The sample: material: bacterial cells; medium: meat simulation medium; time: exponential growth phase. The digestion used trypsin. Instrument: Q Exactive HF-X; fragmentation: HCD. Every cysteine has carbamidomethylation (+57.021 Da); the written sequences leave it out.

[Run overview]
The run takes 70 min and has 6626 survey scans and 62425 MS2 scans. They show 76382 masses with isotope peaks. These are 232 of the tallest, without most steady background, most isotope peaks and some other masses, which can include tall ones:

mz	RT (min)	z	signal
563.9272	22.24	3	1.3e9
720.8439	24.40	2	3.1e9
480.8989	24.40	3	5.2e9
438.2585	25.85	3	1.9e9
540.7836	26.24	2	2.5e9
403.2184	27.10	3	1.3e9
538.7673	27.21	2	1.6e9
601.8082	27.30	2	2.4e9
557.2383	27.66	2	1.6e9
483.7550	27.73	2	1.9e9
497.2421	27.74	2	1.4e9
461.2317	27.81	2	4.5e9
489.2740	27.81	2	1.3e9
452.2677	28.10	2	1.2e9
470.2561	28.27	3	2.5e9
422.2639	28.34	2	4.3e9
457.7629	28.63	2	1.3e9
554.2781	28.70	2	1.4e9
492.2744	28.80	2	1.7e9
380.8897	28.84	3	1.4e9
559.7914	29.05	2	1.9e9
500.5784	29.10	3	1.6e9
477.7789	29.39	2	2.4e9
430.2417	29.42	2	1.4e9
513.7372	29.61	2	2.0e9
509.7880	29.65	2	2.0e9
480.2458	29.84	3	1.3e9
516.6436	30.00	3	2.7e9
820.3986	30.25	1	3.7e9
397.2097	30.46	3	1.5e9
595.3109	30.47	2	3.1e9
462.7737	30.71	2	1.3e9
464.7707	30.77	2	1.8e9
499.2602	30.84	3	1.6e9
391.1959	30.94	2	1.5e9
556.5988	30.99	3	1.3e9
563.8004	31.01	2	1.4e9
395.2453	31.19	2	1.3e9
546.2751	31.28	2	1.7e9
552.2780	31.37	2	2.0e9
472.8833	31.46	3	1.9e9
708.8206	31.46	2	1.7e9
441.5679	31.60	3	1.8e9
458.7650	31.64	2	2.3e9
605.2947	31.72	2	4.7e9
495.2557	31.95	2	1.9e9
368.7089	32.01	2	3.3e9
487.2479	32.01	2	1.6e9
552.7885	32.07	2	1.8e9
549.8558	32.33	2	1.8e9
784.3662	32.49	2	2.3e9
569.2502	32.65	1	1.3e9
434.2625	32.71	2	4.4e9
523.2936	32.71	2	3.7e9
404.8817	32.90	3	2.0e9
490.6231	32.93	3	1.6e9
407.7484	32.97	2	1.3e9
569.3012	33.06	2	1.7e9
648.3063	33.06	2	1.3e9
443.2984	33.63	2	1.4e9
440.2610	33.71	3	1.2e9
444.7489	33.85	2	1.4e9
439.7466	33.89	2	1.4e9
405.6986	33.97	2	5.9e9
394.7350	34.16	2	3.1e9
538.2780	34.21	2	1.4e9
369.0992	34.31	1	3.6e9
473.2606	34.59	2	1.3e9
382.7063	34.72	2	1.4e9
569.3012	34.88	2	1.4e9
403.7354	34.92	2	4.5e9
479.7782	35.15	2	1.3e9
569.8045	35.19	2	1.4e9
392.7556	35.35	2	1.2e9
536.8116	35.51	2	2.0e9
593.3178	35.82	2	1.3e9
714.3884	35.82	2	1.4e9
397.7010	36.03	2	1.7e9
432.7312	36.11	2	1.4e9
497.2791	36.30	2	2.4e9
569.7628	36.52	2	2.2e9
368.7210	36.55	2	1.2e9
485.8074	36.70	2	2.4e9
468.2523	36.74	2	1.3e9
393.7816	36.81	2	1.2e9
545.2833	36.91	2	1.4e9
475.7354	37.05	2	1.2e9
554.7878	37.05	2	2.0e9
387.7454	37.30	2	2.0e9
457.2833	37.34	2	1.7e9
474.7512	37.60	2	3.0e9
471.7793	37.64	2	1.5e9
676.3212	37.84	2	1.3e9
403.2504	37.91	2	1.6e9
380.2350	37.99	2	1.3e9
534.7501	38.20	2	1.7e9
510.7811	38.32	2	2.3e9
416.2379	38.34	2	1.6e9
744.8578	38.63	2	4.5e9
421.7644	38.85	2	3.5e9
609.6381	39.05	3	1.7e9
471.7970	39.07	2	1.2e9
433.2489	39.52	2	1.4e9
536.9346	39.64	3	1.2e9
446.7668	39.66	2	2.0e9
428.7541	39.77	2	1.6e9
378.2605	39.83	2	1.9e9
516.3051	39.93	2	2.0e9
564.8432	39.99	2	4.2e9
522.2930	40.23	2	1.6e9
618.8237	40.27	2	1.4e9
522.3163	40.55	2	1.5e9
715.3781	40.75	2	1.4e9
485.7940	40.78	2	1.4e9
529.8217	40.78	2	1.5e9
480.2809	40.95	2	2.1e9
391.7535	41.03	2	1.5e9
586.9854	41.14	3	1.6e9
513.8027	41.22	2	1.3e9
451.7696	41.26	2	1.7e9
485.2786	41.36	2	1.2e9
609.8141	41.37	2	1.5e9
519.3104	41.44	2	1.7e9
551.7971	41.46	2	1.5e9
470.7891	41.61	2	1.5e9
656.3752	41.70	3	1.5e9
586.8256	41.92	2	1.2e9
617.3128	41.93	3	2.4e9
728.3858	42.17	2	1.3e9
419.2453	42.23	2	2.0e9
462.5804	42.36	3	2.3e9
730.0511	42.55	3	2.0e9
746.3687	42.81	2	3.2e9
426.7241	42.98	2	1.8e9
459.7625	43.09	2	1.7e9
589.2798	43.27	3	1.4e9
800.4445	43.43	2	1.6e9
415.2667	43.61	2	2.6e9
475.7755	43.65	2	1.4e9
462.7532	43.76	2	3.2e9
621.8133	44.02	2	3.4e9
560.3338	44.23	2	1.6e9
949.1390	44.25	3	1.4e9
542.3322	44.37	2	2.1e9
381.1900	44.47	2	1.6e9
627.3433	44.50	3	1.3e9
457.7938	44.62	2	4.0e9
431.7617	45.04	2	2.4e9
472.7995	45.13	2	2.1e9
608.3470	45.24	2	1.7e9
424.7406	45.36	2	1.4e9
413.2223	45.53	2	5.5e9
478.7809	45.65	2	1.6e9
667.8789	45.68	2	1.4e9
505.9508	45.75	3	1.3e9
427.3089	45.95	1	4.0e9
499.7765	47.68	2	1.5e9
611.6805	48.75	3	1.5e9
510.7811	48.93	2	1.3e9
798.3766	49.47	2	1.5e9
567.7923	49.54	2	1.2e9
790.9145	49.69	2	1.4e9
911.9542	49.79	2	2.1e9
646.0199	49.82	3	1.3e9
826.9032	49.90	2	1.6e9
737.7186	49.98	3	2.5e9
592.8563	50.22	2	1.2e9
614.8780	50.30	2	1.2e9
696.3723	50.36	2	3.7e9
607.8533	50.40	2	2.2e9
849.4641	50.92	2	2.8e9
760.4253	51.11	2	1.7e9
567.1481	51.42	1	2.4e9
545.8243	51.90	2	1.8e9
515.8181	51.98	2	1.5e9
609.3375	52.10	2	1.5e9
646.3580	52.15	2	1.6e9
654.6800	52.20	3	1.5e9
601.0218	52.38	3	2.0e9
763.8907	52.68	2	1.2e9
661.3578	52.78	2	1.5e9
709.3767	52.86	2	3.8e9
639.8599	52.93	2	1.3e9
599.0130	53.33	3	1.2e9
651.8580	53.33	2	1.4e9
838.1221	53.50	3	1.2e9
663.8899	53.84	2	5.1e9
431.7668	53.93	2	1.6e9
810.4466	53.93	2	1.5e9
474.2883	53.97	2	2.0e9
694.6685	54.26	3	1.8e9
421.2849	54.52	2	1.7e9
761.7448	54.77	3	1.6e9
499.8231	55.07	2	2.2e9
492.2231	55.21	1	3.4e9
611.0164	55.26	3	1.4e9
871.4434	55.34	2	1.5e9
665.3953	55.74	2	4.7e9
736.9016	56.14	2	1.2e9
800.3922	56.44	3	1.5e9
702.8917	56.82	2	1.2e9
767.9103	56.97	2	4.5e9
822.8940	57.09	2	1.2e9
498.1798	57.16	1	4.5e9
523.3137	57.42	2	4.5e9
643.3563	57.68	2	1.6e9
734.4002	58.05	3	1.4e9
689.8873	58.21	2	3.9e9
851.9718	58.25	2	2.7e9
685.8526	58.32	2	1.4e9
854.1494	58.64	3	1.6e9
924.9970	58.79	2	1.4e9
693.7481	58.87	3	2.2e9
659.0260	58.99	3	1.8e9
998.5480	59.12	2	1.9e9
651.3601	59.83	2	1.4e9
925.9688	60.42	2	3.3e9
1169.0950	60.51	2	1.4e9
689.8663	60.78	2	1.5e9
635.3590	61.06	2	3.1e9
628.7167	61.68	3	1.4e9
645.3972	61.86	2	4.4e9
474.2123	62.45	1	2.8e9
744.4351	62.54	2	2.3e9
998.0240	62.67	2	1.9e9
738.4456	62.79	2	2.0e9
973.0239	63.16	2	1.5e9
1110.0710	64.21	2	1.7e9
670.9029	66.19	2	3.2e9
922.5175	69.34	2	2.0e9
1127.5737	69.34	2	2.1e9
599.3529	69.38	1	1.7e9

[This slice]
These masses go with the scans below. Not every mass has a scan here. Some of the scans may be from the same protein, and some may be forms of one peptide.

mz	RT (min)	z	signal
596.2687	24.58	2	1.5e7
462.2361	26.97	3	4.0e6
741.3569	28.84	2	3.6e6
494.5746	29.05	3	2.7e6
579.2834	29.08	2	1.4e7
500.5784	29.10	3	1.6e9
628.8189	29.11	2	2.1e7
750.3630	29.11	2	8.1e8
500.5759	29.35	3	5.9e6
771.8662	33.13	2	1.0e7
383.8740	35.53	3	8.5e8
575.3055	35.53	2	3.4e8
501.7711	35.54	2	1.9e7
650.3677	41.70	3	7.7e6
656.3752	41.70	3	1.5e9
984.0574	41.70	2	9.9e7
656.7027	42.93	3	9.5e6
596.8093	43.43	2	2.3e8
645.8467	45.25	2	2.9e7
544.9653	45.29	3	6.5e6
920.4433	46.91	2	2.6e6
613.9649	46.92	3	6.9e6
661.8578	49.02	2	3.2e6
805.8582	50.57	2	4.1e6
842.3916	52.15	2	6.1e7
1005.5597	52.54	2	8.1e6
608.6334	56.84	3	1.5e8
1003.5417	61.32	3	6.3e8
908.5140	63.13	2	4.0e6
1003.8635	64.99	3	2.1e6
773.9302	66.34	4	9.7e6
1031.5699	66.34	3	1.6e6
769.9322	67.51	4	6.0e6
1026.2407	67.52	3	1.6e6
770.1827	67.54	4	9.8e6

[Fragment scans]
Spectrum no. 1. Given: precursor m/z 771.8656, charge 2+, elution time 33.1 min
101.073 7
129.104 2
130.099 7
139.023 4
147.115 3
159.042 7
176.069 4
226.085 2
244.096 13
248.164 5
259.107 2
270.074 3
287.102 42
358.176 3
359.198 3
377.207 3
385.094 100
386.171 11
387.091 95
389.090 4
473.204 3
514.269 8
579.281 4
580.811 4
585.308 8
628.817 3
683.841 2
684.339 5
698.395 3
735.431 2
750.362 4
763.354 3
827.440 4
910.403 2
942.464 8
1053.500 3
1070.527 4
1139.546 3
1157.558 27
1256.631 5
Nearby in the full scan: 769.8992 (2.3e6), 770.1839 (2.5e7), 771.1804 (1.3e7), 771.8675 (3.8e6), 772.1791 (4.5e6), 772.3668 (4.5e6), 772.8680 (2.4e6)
Assignments: y1 at 147.115, y2 at 248.164, y3 at 377.207, y4 at 514.269, y5 at 585.308, y6 at 698.395, y7 at 827.440, y8 at 942.464, y9 at 1070.527, y10 at 1157.558, y10^2 at 579.281, y11 at 1256.631, y11^2 at 628.817, b1 at 159.042, b2 at 287.102, b3 at 386.171, b4 at 473.204, y1-18 at 129.104, y3-18 at 359.198, y9-17 at 1053.500, y10-18 at 1139.546, y12-18^2 at 683.841, y12-17^2 at 684.339, b2-17 at 270.074, a2 at 259.107, a3 at 358.176, precursor-17^2 at 763.354, QD internal at 244.096, imm Q at 101.073
Possible identities:
  [Carbamyl]-DQVSQDEIAHETK (confidence 85%)
Source protein: Elongation factor Ts (tsf, A0AAW9JZS4)

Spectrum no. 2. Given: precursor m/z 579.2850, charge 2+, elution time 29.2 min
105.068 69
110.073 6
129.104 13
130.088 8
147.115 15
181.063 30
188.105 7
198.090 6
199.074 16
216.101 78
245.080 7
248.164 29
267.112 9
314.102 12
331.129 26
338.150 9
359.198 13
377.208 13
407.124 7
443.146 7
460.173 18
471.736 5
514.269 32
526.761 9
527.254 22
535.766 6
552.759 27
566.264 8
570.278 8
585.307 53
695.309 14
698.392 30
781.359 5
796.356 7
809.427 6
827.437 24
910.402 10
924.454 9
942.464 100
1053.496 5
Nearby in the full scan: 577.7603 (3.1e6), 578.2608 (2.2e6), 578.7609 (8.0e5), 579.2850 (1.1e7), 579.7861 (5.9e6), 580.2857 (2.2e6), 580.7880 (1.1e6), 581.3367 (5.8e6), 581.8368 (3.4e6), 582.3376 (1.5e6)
Compared with scan 1, the neutral mass is about 385.16 Da lighter. Shared peaks include scan 1's y1, y2, y3, y4, y5, y6, y7 and y8.
Assignments: y1 at 147.115, y2 at 248.164, y3 at 377.208, y4 at 514.269, y5 at 585.307, y6 at 698.392, y7 at 827.437, y8 at 942.464, y8^2 at 471.736, y9^2 at 535.766, b2 at 216.101, b3 at 331.129, b4 at 460.173, b7 at 781.359, b8 at 910.402, y1-18 at 129.104, y1-17 at 130.088, y3-18 at 359.198, y7-18 at 809.427, y8-18 at 924.454, y9-17 at 1053.496, y9-18^2 at 526.761, y9-17^2 at 527.254, b2-18 at 198.090, b2-17 at 199.074, b3-17 at 314.102, b4-17 at 443.146, a2 at 188.105, precursor-18^2 at 570.278, DE internal at 245.080, HE internal at 267.112, AHE internal at 338.150, imm H at 110.073
Possible identities:
  SQDEIAHETK (confidence 99%)
Source protein: Elongation factor Ts (tsf, A0AAW9JZS4)

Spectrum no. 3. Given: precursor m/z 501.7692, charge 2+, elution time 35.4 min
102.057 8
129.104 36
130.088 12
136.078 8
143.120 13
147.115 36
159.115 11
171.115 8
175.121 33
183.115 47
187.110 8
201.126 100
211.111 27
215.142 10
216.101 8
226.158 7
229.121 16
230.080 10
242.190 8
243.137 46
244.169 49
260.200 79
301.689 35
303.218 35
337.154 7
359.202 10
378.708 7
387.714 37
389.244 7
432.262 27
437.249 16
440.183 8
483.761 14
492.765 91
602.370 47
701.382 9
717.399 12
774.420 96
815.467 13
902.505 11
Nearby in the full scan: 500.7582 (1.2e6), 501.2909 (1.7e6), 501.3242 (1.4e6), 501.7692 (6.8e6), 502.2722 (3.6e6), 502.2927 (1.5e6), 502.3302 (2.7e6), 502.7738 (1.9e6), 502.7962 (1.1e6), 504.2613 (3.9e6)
Assignments: y1 at 175.121, y2 at 303.218, y3 at 432.262, y5 at 602.370, y5^2 at 301.689, y6 at 717.399, y6^2 at 359.202, y7 at 774.420, y7^2 at 387.714, y8^2 at 437.249, b2 at 229.121, y7-18^2 at 378.708, b2-18 at 211.111, b5-18 at 440.183, a1 at 102.057, a2 at 201.126, precursor-18^2 at 492.765, GI-28 internal at 143.120, GI internal at 171.115, IE-28 internal at 215.142, GDG internal at 230.080, IE internal at 243.137
Possible identities:
  EVGDGIEKR (confidence 99%)
Source protein: Elongation factor Ts (tsf, A0AAW9JZS4)

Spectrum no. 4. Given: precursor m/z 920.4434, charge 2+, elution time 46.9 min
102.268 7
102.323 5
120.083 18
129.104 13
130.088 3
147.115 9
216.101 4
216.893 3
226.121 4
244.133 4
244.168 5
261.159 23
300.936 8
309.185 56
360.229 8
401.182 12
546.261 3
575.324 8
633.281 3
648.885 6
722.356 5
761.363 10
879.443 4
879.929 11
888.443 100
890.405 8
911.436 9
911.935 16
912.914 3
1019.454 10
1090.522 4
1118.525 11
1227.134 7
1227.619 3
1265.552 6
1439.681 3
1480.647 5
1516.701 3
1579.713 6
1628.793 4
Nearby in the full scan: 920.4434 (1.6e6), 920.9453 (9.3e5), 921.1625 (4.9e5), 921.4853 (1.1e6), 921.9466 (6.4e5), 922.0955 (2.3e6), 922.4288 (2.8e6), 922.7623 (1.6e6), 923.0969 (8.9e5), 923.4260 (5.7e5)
Assignments: y1 at 147.115, y2 at 261.159, y3 at 360.229, y5 at 575.324, y6 at 722.356, y12 at 1439.681, b3 at 401.182, b6 at 761.363, b7 at 890.405, b8 at 1019.454, b9 at 1118.525, b10 at 1265.552, b10^2 at 633.281, b12 at 1480.647, b13 at 1579.713, y1-18 at 129.104, y1-17 at 130.088, y2-17 at 244.133, a9 at 1090.522, precursor-64^2 at 888.443, precursor-18^2 at 911.436, precursor-17^2 at 911.935, SQ internal at 216.101, imm F at 120.083
Possible identities:
  REDNFVEEVM[Oxidation]SQVNK (confidence 99%)
Source protein: Elongation factor Ts (tsf, A0AAW9JZS4)

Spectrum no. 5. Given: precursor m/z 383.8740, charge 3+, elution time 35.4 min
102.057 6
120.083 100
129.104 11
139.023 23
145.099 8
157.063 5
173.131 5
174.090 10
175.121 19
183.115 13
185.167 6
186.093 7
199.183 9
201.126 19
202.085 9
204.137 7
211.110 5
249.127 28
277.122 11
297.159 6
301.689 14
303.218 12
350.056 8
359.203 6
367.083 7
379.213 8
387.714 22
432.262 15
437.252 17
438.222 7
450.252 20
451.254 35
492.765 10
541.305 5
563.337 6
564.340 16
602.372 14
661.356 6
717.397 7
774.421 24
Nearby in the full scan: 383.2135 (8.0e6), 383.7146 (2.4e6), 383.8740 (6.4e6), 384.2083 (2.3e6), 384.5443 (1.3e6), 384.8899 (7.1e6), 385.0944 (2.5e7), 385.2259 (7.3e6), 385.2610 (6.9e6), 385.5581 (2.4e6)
Against scan 3, the neutral mass is about 147.08 Da heavier. The two peak together, so the shorter may have broken off the longer in the ion source. Shared peaks include scan 3's y3, y5, y5^2, y6, y6^2, y7, y7^2 and y8^2.
Assignments: y1 at 175.121, y2 at 303.218, y3 at 432.262, y5 at 602.372, y5^2 at 301.689, y6 at 717.397, y6^2 at 359.203, y7 at 774.421, y7^2 at 387.714, y8^2 at 437.252, b2 at 277.122, y9-18^2 at 492.765, a2 at 249.127, imm E at 102.057, imm F at 120.083
Possible identities:
  FEVGDGIEKR (confidence 99%)
Source protein: Elongation factor Ts (tsf, A0AAW9JZS4)

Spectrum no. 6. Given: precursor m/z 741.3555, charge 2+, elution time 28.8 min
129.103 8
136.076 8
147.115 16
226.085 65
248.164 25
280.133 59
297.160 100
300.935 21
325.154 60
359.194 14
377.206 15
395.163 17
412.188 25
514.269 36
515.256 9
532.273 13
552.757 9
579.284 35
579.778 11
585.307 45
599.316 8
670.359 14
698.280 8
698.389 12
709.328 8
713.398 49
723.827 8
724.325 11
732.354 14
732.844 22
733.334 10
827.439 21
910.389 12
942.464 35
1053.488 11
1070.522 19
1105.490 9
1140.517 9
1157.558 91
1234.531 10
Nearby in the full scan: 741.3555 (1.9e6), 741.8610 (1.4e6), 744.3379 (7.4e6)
Compared with scan 1, this peptide measures about 61.02 Da lighter. The peaks in common include that scan's y4, y5, y6, y7, y8, y9, y10 and y10^2. Moved by the same mass: scan 1's b2 to 226.085, b3 to 325.154, b4 to 412.188.
Assignments: y1 at 147.115, y2 at 248.164, y3 at 377.206, y4 at 514.269, y5 at 585.307, y6 at 698.389, y7 at 827.439, y8 at 942.464, y9 at 1070.522, y10 at 1157.558, y10^2 at 579.284, b2 at 226.085, b3 at 325.154, b4 at 412.188, y1-18 at 129.103, y3-18 at 359.194, y9-17 at 1053.488, b4-17 at 395.163, a3 at 297.160, precursor-18^2 at 732.354, precursor-17^2 at 732.844
Possible identities:
  D[Dehydrated]QVSQDEIAHETK (confidence 90%)
Source protein: Elongation factor Ts (tsf, A0AAW9JZS4)

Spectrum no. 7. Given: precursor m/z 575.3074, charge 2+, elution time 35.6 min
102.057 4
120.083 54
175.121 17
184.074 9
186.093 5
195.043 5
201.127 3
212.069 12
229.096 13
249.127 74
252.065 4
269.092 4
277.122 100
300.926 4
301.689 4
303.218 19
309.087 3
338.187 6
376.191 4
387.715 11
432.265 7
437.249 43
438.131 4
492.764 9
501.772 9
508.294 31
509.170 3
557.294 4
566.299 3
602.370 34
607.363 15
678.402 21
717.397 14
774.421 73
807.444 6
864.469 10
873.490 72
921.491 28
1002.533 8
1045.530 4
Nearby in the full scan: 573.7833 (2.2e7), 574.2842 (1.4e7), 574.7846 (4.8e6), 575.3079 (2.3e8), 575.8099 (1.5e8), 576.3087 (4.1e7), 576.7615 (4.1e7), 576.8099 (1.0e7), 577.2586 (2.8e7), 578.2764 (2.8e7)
Same neutral mass as scan 5, at another charge and at about the same time. The peaks in common include scan 5's y2, y3, y5, y5^2, y6, y7, y7^2 and y8^2.
Assignments: y1 at 175.121, y2 at 303.218, y3 at 432.265, y5 at 602.370, y5^2 at 301.689, y6 at 717.397, y7 at 774.421, y7^2 at 387.715, y8 at 873.490, y8^2 at 437.249, y9 at 1002.533, y9^2 at 501.772, b2 at 277.122, b3 at 376.191, y9-18^2 at 492.764, a2 at 249.127, precursor-18^2 at 566.299, imm E at 102.057, imm F at 120.083
Possible identities:
  FEVGDGIEKR (confidence 99%)
Source protein: Elongation factor Ts (tsf, A0AAW9JZS4)

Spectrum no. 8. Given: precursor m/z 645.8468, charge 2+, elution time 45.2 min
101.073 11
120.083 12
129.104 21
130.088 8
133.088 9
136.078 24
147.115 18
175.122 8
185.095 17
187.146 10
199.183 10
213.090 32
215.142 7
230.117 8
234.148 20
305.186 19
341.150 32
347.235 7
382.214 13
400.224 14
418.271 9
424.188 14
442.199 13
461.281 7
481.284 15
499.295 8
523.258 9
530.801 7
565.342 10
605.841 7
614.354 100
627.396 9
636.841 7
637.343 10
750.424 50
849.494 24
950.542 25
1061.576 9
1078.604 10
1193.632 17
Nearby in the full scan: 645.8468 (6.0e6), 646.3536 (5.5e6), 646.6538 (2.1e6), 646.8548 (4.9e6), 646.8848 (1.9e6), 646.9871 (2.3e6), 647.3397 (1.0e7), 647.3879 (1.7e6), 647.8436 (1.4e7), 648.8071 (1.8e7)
Assignments: y1 at 147.115, y2 at 234.148, y3 at 305.186, y4 at 418.271, y5 at 565.342, y7 at 750.424, y8 at 849.494, y9 at 950.542, y10 at 1078.604, y11 at 1193.632, b2 at 213.090, b3 at 341.150, b4 at 442.199, y1-18 at 129.104, y1-17 at 130.088, y10-17 at 1061.576, y10-18^2 at 530.801, b4-18 at 424.188, b5-18 at 523.258, a2 at 185.095, precursor-18^2 at 636.841, QT internal at 230.117, imm Q at 101.073, imm F at 120.083, precursor-18^2 13C at 637.343
Possible identities:
  PDQTVGQFLASK (confidence 99%)
Source protein: Elongation factor Ts (tsf, A0AAW9JZS4)

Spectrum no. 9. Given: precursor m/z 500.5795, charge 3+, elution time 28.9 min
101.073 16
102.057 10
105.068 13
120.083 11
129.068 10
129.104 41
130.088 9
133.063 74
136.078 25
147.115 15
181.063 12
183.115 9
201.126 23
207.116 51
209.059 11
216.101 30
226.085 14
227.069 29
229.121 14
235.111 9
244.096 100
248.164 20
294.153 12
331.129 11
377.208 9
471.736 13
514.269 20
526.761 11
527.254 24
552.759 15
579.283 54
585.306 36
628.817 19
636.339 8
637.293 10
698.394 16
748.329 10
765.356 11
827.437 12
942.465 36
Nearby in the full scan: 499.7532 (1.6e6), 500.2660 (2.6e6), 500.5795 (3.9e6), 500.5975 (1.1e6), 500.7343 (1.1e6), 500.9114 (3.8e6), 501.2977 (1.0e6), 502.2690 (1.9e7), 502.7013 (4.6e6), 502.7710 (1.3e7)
Against scan 6, the neutral mass is about 18.02 Da heavier. The peaks in common include scan 6's y2, y3, y4, y5, y6, y7, y8 and y10^2.
Assignments: y1 at 147.115, y2 at 248.164, y3 at 377.208, y4 at 514.269, y5 at 585.306, y6 at 698.394, y7 at 827.437, y8 at 942.465, y8^2 at 471.736, y10^2 at 579.283, y11^2 at 628.817, b2 at 244.096, y1-18 at 129.104, y1-17 at 130.088, y9-18^2 at 526.761, y9-17^2 at 527.254, b2-18 at 226.085, b2-17 at 227.069, a2 at 216.101, SQD internal at 331.129, imm Q at 101.073, imm E at 102.057
Possible identities:
  DQVSQDEIAHETK (confidence 99%)
Source protein: Elongation factor Ts (tsf, A0AAW9JZS4)

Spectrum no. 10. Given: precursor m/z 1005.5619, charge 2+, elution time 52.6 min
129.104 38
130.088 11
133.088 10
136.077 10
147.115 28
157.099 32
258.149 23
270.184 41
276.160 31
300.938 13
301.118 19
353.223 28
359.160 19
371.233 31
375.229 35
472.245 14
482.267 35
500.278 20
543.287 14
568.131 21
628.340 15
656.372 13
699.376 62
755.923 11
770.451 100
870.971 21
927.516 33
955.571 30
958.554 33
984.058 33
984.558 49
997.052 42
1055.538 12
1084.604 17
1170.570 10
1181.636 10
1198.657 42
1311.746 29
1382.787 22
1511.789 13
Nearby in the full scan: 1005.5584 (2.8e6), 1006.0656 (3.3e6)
Assignments: y1 at 147.115, y2 at 276.160, y3 at 375.229, y7 at 770.451, y9 at 955.571, y10 at 1084.604, y11 at 1198.657, y12 at 1311.746, y12^2 at 656.372, y13 at 1382.787, y14^2 at 755.923, y16^2 at 870.971, y17^2 at 927.516, b1 at 157.099, b2 at 270.184, b3 at 371.233, b4 at 500.278, b5 at 628.340, b6 at 699.376, y1-17 at 130.088, y2-18 at 258.149, y11-17 at 1181.636, b3-18 at 353.223, b4-18 at 482.267, a1 at 129.104, precursor-17^2 at 997.052, NEG internal at 301.118, TEQ internal at 359.160, LTEQ internal at 472.245
Possible identities:
  [Carbamyl]-ILTEQALNEGKPANIVEK (confidence 90%)
Source protein: Elongation factor Ts (tsf, A0AAW9JZS4)

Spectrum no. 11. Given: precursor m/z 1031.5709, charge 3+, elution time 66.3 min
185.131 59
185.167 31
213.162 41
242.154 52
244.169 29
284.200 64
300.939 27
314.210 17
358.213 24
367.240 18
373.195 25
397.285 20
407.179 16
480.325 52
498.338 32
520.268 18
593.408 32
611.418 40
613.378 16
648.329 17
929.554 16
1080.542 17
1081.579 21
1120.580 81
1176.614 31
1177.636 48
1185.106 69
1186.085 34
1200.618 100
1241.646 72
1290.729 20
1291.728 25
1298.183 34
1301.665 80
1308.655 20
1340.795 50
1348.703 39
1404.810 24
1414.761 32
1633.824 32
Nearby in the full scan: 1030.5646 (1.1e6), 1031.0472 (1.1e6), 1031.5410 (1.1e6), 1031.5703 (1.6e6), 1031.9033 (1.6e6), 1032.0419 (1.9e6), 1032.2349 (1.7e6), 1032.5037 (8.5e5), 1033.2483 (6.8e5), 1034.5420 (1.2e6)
Assignments: y2 at 244.169, y3 at 358.213, y6 at 613.378, y21^2 at 1120.580, y22^2 at 1185.106, y23^2 at 1241.646, y24^2 at 1298.183, y25^2 at 1348.703, b2 at 185.131, b3 at 284.200, b4 at 397.285, b5 at 498.338, b6 at 611.418, b5-18 at 480.325, b6-18 at 593.408, VL-28 internal at 185.167, VL internal at 213.162, VLT internal at 314.210
Possible identities:
  IAVLTLIEGTTDEEIAKDVAM[Oxidation]HIAAINPK (confidence 90%)
Source protein: Elongation factor Ts (tsf, A0AAW9JZS4)

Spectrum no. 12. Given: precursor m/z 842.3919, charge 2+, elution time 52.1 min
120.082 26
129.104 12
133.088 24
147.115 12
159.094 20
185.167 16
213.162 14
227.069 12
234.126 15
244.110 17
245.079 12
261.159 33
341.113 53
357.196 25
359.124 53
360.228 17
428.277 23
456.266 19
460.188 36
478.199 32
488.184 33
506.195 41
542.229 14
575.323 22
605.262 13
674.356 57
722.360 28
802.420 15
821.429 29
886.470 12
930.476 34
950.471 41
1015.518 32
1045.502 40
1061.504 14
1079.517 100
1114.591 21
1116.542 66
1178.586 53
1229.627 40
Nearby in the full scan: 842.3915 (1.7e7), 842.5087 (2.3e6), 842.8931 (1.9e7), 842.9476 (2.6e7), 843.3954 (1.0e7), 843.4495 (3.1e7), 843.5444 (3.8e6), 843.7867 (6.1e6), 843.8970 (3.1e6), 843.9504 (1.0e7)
Compared with scan 4, this peptide measures about 156.10 Da lighter. Shared peaks include scan 4's y1, y2, y3, y5 and y6. Moved by the same mass: that scan's b3 to 245.079 (b2 here), b6 to 605.262 (b5 here).
Assignments: y1 at 147.115, y2 at 261.159, y3 at 360.228, y5 at 575.323, y6 at 722.360, y7 at 821.429, y8 at 950.471, y9 at 1079.517, y10 at 1178.586, b2 at 245.079, b3 at 359.124, b4 at 506.195, b5 at 605.262, y1-18 at 129.104, y8-64 at 886.470, y9-64 at 1015.518, y9-18 at 1061.504, y10-64 at 1114.591, b2-18 at 227.069, b3-18 at 341.113, b4-18 at 488.184, a4 at 478.199, imm F at 120.082
Possible identities:
  EDNFVEEVM[Oxidation]SQVNK (confidence 99%)
Source protein: Elongation factor Ts (tsf, A0AAW9JZS4)

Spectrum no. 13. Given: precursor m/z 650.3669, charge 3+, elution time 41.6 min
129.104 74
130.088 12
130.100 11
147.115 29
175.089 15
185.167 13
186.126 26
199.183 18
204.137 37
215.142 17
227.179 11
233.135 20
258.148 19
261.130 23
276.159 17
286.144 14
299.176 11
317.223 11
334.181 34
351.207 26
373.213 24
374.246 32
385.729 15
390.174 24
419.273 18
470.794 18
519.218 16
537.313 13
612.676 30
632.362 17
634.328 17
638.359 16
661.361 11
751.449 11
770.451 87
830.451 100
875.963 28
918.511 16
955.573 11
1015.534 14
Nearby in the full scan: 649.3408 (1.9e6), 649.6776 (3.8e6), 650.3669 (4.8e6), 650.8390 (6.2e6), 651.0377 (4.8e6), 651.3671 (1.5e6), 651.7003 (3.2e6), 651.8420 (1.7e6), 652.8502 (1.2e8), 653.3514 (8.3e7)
Assignments: y1 at 147.115, y2 at 276.159, y7 at 770.451, y7^2 at 385.729, y9 at 955.573, y17^2 at 918.511, y17^3 at 612.676, b2 at 227.179, b6 at 638.359, b7 at 751.449, y1-18 at 129.104, y1-17 at 130.088, y2-18 at 258.148, a2 at 199.183, ALN internal at 299.176
Possible identities:
  ILT[Dehydrated]EQALNEGKPANIVEK (confidence 25%)
  ILTE[Dehydrated]QALNEGKPANIVEK (confidence 15%)
These differ only in where the modification sits.
Source protein: Elongation factor Ts (tsf, A0AAW9JZS4), if the peptide is right

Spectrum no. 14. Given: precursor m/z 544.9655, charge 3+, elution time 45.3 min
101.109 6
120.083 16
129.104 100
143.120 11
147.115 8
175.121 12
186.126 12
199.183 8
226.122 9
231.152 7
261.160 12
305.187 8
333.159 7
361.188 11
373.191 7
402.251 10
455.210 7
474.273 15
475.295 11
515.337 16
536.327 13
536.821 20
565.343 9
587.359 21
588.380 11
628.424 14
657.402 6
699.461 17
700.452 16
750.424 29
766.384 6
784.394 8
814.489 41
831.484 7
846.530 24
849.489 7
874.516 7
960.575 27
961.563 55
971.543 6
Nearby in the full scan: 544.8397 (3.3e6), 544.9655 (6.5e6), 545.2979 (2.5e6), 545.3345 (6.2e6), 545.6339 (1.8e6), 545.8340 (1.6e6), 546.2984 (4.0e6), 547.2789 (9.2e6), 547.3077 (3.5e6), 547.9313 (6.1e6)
Compared with scan 8, this peptide measures about 342.20 Da heavier. The peaks in common include scan 8's y1, y3, y5, y7 and y8. Moved by the same mass: that scan's b4 to 784.394 (b7 here).
Assignments: y1 at 147.115, y3 at 305.187, y5 at 565.343, y7 at 750.424, y8 at 849.489, b7 at 784.394, y1-18 at 129.104, y8-18 at 831.484, b7-18 at 766.384, imm K at 101.109, imm F at 120.083
Possible identities:
  VKDPDQTVGQFLASK (confidence 90%)
Source protein: Elongation factor Ts (tsf, A0AAW9JZS4)

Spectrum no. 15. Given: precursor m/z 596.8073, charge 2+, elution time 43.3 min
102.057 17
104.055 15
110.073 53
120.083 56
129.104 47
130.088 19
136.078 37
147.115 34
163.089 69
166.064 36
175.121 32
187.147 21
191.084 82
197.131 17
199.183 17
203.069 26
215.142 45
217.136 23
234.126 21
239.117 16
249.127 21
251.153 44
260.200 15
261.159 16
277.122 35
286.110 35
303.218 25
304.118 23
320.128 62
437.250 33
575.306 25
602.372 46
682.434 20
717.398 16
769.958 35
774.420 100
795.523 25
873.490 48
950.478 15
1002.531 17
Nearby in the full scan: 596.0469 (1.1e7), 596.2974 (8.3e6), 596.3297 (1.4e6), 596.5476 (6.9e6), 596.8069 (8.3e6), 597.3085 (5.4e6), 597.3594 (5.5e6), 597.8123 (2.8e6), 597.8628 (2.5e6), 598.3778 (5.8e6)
Compared with scan 7, this peptide measures about 43.00 Da heavier. Shared peaks include that scan's y1, y2, y5, y6, y7, y8, y8^2 and y9. Moved by the same mass: scan 7's b2 to 320.128.
Assignments: y1 at 175.121, y2 at 303.218, y5 at 602.372, y6 at 717.398, y7 at 774.420, y8 at 873.490, y8^2 at 437.250, y9 at 1002.531, b1 at 191.084, b2 at 320.128, a1 at 163.089, imm E at 102.057, imm F at 120.083
Possible identities:
  [Carbamyl]-FEVGDGIEKR (confidence 90%)
Source protein: Elongation factor Ts (tsf, A0AAW9JZS4)

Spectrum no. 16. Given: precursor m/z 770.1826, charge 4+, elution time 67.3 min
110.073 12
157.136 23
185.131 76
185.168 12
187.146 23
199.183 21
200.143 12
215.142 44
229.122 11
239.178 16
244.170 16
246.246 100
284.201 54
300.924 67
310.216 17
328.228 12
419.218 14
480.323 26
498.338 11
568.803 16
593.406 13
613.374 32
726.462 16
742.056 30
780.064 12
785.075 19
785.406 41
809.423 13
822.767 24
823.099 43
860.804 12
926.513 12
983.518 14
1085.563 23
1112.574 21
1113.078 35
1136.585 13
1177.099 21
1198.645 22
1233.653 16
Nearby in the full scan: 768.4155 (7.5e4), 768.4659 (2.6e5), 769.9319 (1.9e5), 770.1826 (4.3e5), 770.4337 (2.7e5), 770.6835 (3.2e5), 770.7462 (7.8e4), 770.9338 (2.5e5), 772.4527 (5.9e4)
Assignments: y2 at 244.170, y6 at 613.374, y7 at 726.462, y21^2 at 1112.574, y21^3 at 742.056, y22^2 at 1177.099, y22^3 at 785.075, y23^2 at 1233.653, y23^3 at 822.767, b2 at 185.131, b3 at 284.201, b5 at 498.338, b5-18 at 480.323, b6-18 at 593.406, a2 at 157.136, LT-28 internal at 187.146, AK internal at 200.143, LT internal at 215.142, LTL-18 internal at 310.216, LTL internal at 328.228, imm H at 110.073, y22^3 13C at 785.406, y23^3 13C at 823.099, y21^2 13C at 1113.078
Possible identities:
  IAVLTLIEGTTDEEIAKDVAMHIAAINPK picked at isotope +1 (confidence 90%)
Source protein: Elongation factor Ts (tsf, A0AAW9JZS4)

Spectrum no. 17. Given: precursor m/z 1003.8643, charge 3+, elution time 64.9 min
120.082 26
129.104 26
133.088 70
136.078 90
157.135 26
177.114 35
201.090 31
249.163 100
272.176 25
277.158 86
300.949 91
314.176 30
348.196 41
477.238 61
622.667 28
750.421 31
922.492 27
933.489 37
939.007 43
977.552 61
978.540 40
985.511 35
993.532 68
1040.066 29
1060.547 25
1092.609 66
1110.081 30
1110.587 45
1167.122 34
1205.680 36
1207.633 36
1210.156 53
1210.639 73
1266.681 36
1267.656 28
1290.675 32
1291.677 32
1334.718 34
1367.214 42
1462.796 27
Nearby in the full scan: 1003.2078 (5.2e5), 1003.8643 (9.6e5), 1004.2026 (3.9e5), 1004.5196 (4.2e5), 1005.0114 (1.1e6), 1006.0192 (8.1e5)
Assignments: y7 at 750.421, y12 at 1290.675, y17^2 at 939.007, y19^2 at 1060.547, y20^2 at 1110.081, y22^2 at 1210.156, y23^2 at 1266.681, b2 at 277.158, b3 at 348.196, b4 at 477.238, y1-18 at 129.104, a2 at 249.163, LAE internal at 314.176, imm F at 120.082, imm Y at 136.078, y20^2 13C at 1110.587, y12 13C at 1291.677
Possible identities:
  YLAEISLVDQPFVKDPDQTVGQFLASK picked at isotope +1 (confidence 30%)
  YLAEISLVDQ[Deamidated]PFVKDPDQTVGQFLASK (confidence 25%)
Either deamidation, or the instrument picked a heavier isotope.
Source protein: Elongation factor Ts (tsf, A0AAW9JZS4), if the peptide is right

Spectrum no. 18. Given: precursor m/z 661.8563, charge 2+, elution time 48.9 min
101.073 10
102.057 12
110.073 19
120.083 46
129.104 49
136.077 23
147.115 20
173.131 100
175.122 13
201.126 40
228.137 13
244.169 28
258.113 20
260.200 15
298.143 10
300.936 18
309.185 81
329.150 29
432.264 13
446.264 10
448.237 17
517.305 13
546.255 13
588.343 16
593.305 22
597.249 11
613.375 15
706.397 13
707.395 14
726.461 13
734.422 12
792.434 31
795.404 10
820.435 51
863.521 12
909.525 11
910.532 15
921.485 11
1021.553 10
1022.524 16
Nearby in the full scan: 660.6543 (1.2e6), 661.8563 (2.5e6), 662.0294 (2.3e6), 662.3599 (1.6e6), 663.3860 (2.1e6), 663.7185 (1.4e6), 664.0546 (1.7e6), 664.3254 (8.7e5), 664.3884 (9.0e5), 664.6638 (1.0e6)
Assignments: y1 at 147.115, y2 at 244.169, y6 at 613.375, y7 at 726.461, y8 at 863.521, y8^2 at 432.264, b2 at 258.113, b3 at 329.150, b5 at 597.249, y1-18 at 129.104, imm H at 110.073
Possible identities:
  [Carbamyl]-DVAMHIAAINPK (confidence 75%)
Source protein: Elongation factor Ts (tsf, A0AAW9JZS4), if the peptide is right

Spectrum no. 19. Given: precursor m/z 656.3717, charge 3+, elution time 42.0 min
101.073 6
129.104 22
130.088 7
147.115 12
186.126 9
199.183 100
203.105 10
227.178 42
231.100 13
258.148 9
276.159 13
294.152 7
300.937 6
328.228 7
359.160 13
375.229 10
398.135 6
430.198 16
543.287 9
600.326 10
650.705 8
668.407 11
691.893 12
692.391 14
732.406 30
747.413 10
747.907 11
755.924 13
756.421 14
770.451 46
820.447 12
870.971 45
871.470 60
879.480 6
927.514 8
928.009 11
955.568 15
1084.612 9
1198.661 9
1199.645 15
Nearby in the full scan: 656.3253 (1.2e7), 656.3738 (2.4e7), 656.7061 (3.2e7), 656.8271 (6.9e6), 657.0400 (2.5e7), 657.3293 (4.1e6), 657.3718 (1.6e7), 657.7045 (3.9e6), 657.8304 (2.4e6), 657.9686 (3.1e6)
Relative to scan 10, this peptide measures about 43.02 Da lighter. The peaks in common include scan 10's y3, y7, y9, y10, y11, y14^2, y16^2 and y17^2.
Assignments: y1 at 147.115, y2 at 276.159, y3 at 375.229, y7 at 770.451, y9 at 955.568, y10 at 1084.612, y11 at 1198.661, y13^2 at 691.893, y14^2 at 755.924, y15^2 at 820.447, y16^2 at 870.971, y17^2 at 927.514, b2 at 227.178, b3 at 328.228, y1-18 at 129.104, y1-17 at 130.088, y2-18 at 258.148, y14-17^2 at 747.413, a2 at 199.183, GK internal at 186.126, TE-28 internal at 203.105, TE internal at 231.100, TEQ internal at 359.160, TEQA internal at 430.198, imm Q at 101.073, y13^2 13C at 692.391, y14^2 13C at 756.421, y16^2 13C at 871.470, y17^2 13C at 928.009
Possible identities:
  ILTEQALNEGKPANIVEK (confidence 99%)
Source protein: Elongation factor Ts (tsf, A0AAW9JZS4)

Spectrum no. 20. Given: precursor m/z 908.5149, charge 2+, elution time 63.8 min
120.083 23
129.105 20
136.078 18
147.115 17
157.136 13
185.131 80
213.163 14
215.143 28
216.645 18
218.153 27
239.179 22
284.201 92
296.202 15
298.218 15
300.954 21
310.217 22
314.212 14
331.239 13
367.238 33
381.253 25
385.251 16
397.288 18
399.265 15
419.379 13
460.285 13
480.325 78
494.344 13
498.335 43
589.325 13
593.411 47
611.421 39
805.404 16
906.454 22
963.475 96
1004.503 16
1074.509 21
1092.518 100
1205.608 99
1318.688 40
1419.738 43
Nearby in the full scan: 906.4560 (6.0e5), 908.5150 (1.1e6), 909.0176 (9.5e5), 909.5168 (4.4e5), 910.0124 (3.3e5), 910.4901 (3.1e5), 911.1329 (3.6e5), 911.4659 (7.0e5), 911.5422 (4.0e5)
Relative to scan 11, the neutral mass is about 1276.68 Da lighter. Shared peaks include scan 11's b2, b3, b4, b5 and b6.
Assignments: y1 at 147.115, y2 at 218.153, y3 at 331.239, y4 at 460.285, y5 at 589.325, y7 at 805.404, y8 at 906.454, y9 at 963.475, y10 at 1092.518, y11 at 1205.608, y12 at 1318.688, y13 at 1419.738, b2 at 185.131, b3 at 284.201, b4 at 397.288, b5 at 498.335, b6 at 611.421, y1-18 at 129.105, y3-17 at 314.212, y10-18 at 1074.509, b5-18 at 480.325, b6-18 at 593.411, a2 at 157.136, VL internal at 213.163, LT internal at 215.143, AVLT internal at 385.251
Possible identities:
  IAVLTLIEGTTDEEIAK (confidence 99%)
Source protein: Elongation factor Ts (tsf, A0AAW9JZS4)

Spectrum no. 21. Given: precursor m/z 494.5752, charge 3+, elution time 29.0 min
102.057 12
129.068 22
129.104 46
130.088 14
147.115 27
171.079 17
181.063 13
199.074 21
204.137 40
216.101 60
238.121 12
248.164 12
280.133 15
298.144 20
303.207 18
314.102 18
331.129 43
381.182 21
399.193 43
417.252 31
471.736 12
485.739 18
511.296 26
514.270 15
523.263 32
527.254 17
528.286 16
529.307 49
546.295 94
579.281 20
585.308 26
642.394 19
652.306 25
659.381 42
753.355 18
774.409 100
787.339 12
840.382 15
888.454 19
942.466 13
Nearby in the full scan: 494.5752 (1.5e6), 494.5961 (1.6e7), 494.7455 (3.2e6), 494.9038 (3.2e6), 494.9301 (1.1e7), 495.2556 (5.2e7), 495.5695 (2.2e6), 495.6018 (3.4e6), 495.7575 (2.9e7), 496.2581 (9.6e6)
Assignments: y1 at 147.115, y2 at 248.164, y4 at 514.270, y5 at 585.308, y8 at 942.466, y8^2 at 471.736, y10^2 at 579.281, y1-18 at 129.104, y1-17 at 130.088, y9-17^2 at 527.254, imm E at 102.057
Possible identities:
  D[Dehydrated]QVSQDEIAHETK (confidence 35%)
Source protein: Elongation factor Ts (tsf, A0AAW9JZS4), if the peptide is right

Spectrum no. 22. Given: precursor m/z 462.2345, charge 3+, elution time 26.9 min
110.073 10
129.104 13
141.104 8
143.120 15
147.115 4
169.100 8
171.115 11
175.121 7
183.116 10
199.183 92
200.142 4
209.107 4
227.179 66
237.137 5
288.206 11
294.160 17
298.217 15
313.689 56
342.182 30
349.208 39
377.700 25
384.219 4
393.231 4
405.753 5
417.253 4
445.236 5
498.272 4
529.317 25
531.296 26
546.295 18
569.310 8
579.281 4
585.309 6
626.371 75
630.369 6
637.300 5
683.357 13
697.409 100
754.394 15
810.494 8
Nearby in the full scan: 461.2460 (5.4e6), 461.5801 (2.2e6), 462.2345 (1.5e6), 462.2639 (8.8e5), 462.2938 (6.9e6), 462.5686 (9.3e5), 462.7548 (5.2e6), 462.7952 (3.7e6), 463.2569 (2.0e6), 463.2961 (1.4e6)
Assignments: y1 at 147.115, y5 at 585.309, y10^2 at 579.281, a2 at 200.142, imm H at 110.073
Possible identities:
  QVSQDEIAHETK (confidence 45%)
Source protein: Elongation factor Ts (tsf, A0AAW9JZS4), if the peptide is right

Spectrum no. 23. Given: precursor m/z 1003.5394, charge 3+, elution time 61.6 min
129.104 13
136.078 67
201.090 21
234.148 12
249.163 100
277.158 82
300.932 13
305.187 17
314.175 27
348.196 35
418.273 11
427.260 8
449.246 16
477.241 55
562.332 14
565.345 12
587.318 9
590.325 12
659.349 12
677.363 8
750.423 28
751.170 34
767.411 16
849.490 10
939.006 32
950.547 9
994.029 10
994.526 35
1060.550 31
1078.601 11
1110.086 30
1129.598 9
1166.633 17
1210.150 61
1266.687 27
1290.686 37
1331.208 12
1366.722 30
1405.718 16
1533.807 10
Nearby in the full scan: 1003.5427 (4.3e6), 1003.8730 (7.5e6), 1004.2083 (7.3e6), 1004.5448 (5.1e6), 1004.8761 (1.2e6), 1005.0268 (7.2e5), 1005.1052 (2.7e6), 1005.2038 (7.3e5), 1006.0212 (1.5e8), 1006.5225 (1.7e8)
Compared with scan 14, this peptide measures about 1375.72 Da heavier. Recurring here: scan 14's y3, y5, y7 and y8.
Assignments: y2 at 234.148, y3 at 305.187, y4 at 418.273, y5 at 565.345, y7 at 750.423, y8 at 849.490, y9 at 950.547, y10 at 1078.601, y12 at 1290.686, y13 at 1405.718, y14 at 1533.807, y14^2 at 767.411, y17^2 at 939.006, y19^2 at 1060.550, y20^2 at 1110.086, y21^2 at 1166.633, y22^2 at 1210.150, y23^2 at 1266.687, y24^2 at 1331.208, y25^2 at 1366.722, b2 at 277.158, b3 at 348.196, b4 at 477.241, b5 at 590.325, b6 at 677.363, y1-18 at 129.104, y18-18^2 at 994.029, y18-17^2 at 994.526, b6-18 at 659.349, a2 at 249.163, a4 at 449.246, a5 at 562.332, AE internal at 201.090, LAE internal at 314.175, LAEI internal at 427.260, imm Y at 136.078
Possible identities:
  YLAEISLVDQPFVKDPDQTVGQFLASK (confidence 99%)
Source protein: Elongation factor Ts (tsf, A0AAW9JZS4)

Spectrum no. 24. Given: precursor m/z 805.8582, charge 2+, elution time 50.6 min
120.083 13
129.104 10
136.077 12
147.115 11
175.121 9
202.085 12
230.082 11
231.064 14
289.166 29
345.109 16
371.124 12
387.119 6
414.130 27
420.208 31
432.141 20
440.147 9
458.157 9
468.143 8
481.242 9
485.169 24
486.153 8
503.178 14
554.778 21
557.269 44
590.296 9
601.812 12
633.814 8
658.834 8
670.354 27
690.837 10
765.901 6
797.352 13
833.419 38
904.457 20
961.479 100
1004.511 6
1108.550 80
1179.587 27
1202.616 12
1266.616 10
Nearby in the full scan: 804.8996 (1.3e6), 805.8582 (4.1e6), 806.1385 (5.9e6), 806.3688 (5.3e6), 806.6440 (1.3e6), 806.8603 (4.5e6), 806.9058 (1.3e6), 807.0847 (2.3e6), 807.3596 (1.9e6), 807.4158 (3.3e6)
Assignments: y1 at 175.121, y3 at 289.166, y4 at 420.208, y5 at 557.269, y6 at 670.354, y7 at 833.419, y8 at 904.457, y9 at 961.479, y9^2 at 481.242, y10 at 1108.550, y10^2 at 554.778, y11 at 1179.587, y11^2 at 590.296, y12 at 1266.616, y12^2 at 633.814, y13^2 at 690.837, b2 at 231.064, b3 at 345.109, b4 at 432.141, b5 at 503.178, b4-18 at 414.130, b5-18 at 485.169, b5-17 at 486.153, precursor-17^2 at 797.352, NS internal at 202.085, DN internal at 230.082, imm F at 120.083, imm Y at 136.077
Possible identities:
  DDNSAFGAYLHMGGR (confidence 90%)
Source protein: Elongation factor Ts (tsf, A0AAW9JZS4)

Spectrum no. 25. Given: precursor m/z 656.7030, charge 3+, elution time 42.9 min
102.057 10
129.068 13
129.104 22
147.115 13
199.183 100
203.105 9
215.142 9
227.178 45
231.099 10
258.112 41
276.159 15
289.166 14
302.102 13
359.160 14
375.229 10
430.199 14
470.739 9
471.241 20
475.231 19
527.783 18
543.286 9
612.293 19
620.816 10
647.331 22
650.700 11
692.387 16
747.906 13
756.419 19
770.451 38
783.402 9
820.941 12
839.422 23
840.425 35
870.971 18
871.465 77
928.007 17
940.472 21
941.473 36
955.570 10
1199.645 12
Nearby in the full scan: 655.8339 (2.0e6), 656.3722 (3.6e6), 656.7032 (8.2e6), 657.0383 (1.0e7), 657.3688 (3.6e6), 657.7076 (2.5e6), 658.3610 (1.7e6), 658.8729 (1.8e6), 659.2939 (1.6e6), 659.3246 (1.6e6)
Relative to scan 19, this peptide measures about 0.99 Da heavier. The peaks in common include that scan's b2, y1, y2, y3, y7 and y9. Shifted by that mass, divided by the ion's charge: that scan's y11 to 1199.645, y13^2 to 692.387, y14^2 to 756.419, y15^2 to 820.941, y16^2 to 871.465.
Assignments: y1 at 147.115, y2 at 276.159, y3 at 375.229, y7 at 770.451, y9 at 955.570, y11 at 1199.645, y13^2 at 692.387, y14^2 at 756.419, y15^2 at 820.941, y16^2 at 871.465, y17^2 at 928.007, b2 at 227.178, y1-18 at 129.104, y14-17^2 at 747.906, a2 at 199.183, precursor-18^3 at 650.700, TE-28 internal at 203.105, LT internal at 215.142, TE internal at 231.099, EQ internal at 258.112, N[Deamidated]EG internal at 302.102, TEQ internal at 359.160, TEQA internal at 430.199, imm E at 102.057
Possible identities:
  ILTEQALN[Deamidated]EGKPANIVEK (confidence 98%)
Source protein: Elongation factor Ts (tsf, A0AAW9JZS4)

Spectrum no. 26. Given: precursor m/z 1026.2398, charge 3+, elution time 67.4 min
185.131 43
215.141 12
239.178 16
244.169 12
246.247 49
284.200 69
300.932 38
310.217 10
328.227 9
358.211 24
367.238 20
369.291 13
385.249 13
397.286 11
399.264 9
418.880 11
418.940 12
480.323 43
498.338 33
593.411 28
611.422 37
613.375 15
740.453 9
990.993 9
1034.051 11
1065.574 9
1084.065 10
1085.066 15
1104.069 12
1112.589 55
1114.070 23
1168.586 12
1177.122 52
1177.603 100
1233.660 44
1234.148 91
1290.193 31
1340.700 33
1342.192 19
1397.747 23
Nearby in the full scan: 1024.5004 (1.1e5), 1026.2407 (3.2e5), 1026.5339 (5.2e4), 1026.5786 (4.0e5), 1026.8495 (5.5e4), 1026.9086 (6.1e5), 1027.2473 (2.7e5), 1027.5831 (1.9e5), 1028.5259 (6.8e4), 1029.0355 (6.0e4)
Compared with scan 11, this peptide measures about 15.99 Da lighter. The peaks in common include that scan's b2, b3, b4, b5, b6, y2, y3 and y6. Shifted by that mass, divided by the ion's charge: that scan's y21^2 to 1112.589, y22^2 to 1177.122, y23^2 to 1233.660, y24^2 to 1290.193, y25^2 to 1340.700.
Assignments: y2 at 244.169, y3 at 358.211, y6 at 613.375, y20^2 at 1084.065, y21^2 at 1112.589, y22^2 at 1177.122, y23^2 at 1233.660, y24^2 at 1290.193, y25^2 at 1340.700, b2 at 185.131, b3 at 284.200, b4 at 397.286, b5 at 498.338, b6 at 611.422, y21-17^2 at 1104.069, y22-17^2 at 1168.586, b5-18 at 480.323, b6-18 at 593.411, a4 at 369.291, LT internal at 215.141, LTL-18 internal at 310.217, LTL internal at 328.227, AVLT internal at 385.249
Possible identities:
  IAVLTLIEGTTDEEIAKDVAMHIAAINPK (confidence 90%)
Source protein: Elongation factor Ts (tsf, A0AAW9JZS4)

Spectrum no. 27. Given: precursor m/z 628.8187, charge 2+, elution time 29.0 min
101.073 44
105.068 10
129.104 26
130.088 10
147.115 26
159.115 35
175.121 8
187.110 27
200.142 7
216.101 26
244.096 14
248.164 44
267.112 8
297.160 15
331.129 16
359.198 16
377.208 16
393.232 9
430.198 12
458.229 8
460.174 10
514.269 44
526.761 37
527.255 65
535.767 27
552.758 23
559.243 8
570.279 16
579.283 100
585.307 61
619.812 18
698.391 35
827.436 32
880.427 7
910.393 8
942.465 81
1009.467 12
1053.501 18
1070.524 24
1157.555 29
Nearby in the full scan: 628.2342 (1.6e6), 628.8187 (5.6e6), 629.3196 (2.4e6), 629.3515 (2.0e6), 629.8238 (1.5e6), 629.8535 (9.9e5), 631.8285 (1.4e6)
Compared with scan 2, the neutral mass is about 99.07 Da heavier. The two peak together, so the shorter may have broken off the longer in the ion source. Shared peaks include scan 2's y2, y3, y4, y5, y6, y7, y8 and y9^2. Shifted by that mass: scan 2's b3 to 430.198 (b4 here), b4 to 559.243 (b5 here), b7 to 880.427 (b8 here), b8 to 1009.467 (b9 here).
Assignments: y1 at 147.115, y2 at 248.164, y3 at 377.208, y4 at 514.269, y5 at 585.307, y6 at 698.391, y7 at 827.436, y8 at 942.465, y9 at 1070.524, y9^2 at 535.767, y10 at 1157.555, y10^2 at 579.283, b2 at 187.110, b4 at 430.198, b5 at 559.243, b8 at 880.427, b9 at 1009.467, y1-18 at 129.104, y1-17 at 130.088, y3-18 at 359.198, y9-17 at 1053.501, y9-18^2 at 526.761, y9-17^2 at 527.255, y10-18^2 at 570.279, b3-18 at 297.160, a2 at 159.115, precursor-18^2 at 619.812, SQ internal at 216.101, QD internal at 244.096, HE internal at 267.112, SQD internal at 331.129, SQDE internal at 460.174, imm Q at 101.073
Possible identities:
  VSQDEIAHETK (confidence 99%)
Source protein: Elongation factor Ts (tsf, A0AAW9JZS4)

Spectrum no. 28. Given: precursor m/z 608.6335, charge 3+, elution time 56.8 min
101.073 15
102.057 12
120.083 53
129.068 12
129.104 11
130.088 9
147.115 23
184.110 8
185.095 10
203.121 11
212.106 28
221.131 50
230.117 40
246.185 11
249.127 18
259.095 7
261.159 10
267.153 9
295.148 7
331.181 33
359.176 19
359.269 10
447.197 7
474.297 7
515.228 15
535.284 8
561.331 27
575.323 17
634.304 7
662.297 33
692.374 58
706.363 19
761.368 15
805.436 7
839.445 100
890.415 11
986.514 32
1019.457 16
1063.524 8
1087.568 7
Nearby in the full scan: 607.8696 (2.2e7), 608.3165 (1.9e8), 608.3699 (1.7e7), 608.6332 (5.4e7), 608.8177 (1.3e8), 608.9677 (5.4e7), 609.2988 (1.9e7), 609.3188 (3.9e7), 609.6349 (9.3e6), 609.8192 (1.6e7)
Against scan 4, this peptide measures about 15.99 Da lighter. The peaks in common include scan 4's b6, b7, b8, y1, y2 and y5. Shifted by that mass: scan 4's y6 to 706.363.
Assignments: y1 at 147.115, y2 at 261.159, y5 at 575.323, y6 at 706.363, y7 at 805.436, y9 at 1063.524, b4 at 515.228, b5 at 662.297, b6 at 761.368, b7 at 890.415, b8 at 1019.457, y1-18 at 129.104, y1-17 at 130.088, a5 at 634.304, EVMS internal at 447.197, imm Q at 101.073, imm E at 102.057, imm F at 120.083
Possible identities:
  REDNFVEEVMSQVNK (confidence 99%)
Source protein: Elongation factor Ts (tsf, A0AAW9JZS4)
Likely also present: GATFFMSDLVK/2 at m/z 608.32, with b2 at 129.068, b3 at 230.117, y2 at 246.185, y3 at 359.269, y4 at 474.297, y5 at 561.331, y6 at 692.374, y7 at 839.445, y8 at 986.514, y9 at 1087.568

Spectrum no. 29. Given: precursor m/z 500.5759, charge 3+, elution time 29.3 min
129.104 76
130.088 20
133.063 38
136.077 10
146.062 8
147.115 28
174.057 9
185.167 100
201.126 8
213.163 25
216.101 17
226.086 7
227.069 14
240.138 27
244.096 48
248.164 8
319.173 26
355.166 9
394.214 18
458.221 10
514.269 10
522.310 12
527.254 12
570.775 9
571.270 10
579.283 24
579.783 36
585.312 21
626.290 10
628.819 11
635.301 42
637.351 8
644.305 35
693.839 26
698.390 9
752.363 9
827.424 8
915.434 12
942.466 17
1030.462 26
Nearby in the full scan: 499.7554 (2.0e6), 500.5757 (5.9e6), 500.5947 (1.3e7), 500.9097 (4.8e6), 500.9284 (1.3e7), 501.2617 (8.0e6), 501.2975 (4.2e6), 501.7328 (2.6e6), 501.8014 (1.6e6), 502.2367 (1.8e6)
Same precursor as scan 9 and at about the same time. Shared peaks include that scan's y1, y2, y4, y5, y6, y8, y10^2 and y11^2.
Assignments: y1 at 147.115, y2 at 248.164, y4 at 514.269, y5 at 585.312, y6 at 698.390, y8 at 942.466, y10^2 at 579.283, y11^2 at 628.819, b2 at 244.096, y1-18 at 129.104, y1-17 at 130.088, y9-17^2 at 527.254, y10-17^2 at 570.775, b2-18 at 226.086, b2-17 at 227.069, a2 at 216.101
Possible identities:
  DQVSQDEIAHETK (confidence 99%)
Source protein: Elongation factor Ts (tsf, A0AAW9JZS4)

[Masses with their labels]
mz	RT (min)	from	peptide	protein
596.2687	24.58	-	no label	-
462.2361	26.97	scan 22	QVSQDEIAHETK (only a guess)	tsf, if the peptide is right
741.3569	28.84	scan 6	D[Dehydrated]QVSQDEIAHETK	tsf
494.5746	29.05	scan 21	D[Dehydrated]QVSQDEIAHETK (only a guess)	tsf, if the peptide is right
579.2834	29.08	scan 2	SQDEIAHETK	tsf
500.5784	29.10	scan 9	DQVSQDEIAHETK	tsf
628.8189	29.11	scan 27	VSQDEIAHETK	tsf
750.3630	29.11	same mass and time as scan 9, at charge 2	DQVSQDEIAHETK	tsf
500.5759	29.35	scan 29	DQVSQDEIAHETK	tsf
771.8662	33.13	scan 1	[Carbamyl]-DQVSQDEIAHETK	tsf
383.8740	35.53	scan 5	FEVGDGIEKR	tsf
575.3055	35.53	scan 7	FEVGDGIEKR	tsf
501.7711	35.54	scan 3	EVGDGIEKR	tsf
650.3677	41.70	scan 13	ILT[Dehydrated]EQALNEGKPANIVEK (only a guess)	tsf, if the peptide is right
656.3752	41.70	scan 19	ILTEQALNEGKPANIVEK	tsf
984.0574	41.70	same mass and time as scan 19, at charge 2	ILTEQALNEGKPANIVEK	tsf
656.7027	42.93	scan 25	ILTEQALN[Deamidated]EGKPANIVEK	tsf
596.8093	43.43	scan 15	[Carbamyl]-FEVGDGIEKR	tsf
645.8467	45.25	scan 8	PDQTVGQFLASK	tsf
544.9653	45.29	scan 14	VKDPDQTVGQFLASK	tsf
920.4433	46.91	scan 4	REDNFVEEVM[Oxidation]SQVNK	tsf
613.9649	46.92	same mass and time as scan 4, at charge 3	REDNFVEEVM[Oxidation]SQVNK	tsf
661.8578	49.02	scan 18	[Carbamyl]-DVAMHIAAINPK (uncertain)	tsf, if the peptide is right
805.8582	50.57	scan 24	DDNSAFGAYLHMGGR	tsf
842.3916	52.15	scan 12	EDNFVEEVM[Oxidation]SQVNK	tsf
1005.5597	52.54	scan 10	[Carbamyl]-ILTEQALNEGKPANIVEK	tsf
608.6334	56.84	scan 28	REDNFVEEVMSQVNK	tsf
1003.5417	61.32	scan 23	YLAEISLVDQPFVKDPDQTVGQFLASK	tsf
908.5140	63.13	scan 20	IAVLTLIEGTTDEEIAK	tsf
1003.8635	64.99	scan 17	YLAEISLVDQPFVKDPDQTVGQFLASK picked at isotope +1 (only a guess)	tsf, if the peptide is right
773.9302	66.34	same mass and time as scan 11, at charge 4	IAVLTLIEGTTDEEIAKDVAM[Oxidation]HIAAINPK	tsf
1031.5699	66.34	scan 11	IAVLTLIEGTTDEEIAKDVAM[Oxidation]HIAAINPK	tsf
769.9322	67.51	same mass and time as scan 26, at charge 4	IAVLTLIEGTTDEEIAKDVAMHIAAINPK	tsf
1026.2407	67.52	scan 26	IAVLTLIEGTTDEEIAKDVAMHIAAINPK	tsf
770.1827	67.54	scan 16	IAVLTLIEGTTDEEIAKDVAMHIAAINPK picked at isotope +1	tsf

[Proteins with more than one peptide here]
- Scans 1, 2, 3, 4, 5, 6, 7, 8, 9, 10, 11, 12, 14, 15, 16, 19, 20, 23, 24, 25, 26, 27, 28 and 29: 14 peptides of Elongation factor Ts (tsf, A0AAW9JZS4). These scans cover residues 147-190, 195-225, 234-260 and 270-293 of its 293 residues. Scans 13, 17, 18, 21 and 22 may belong here too.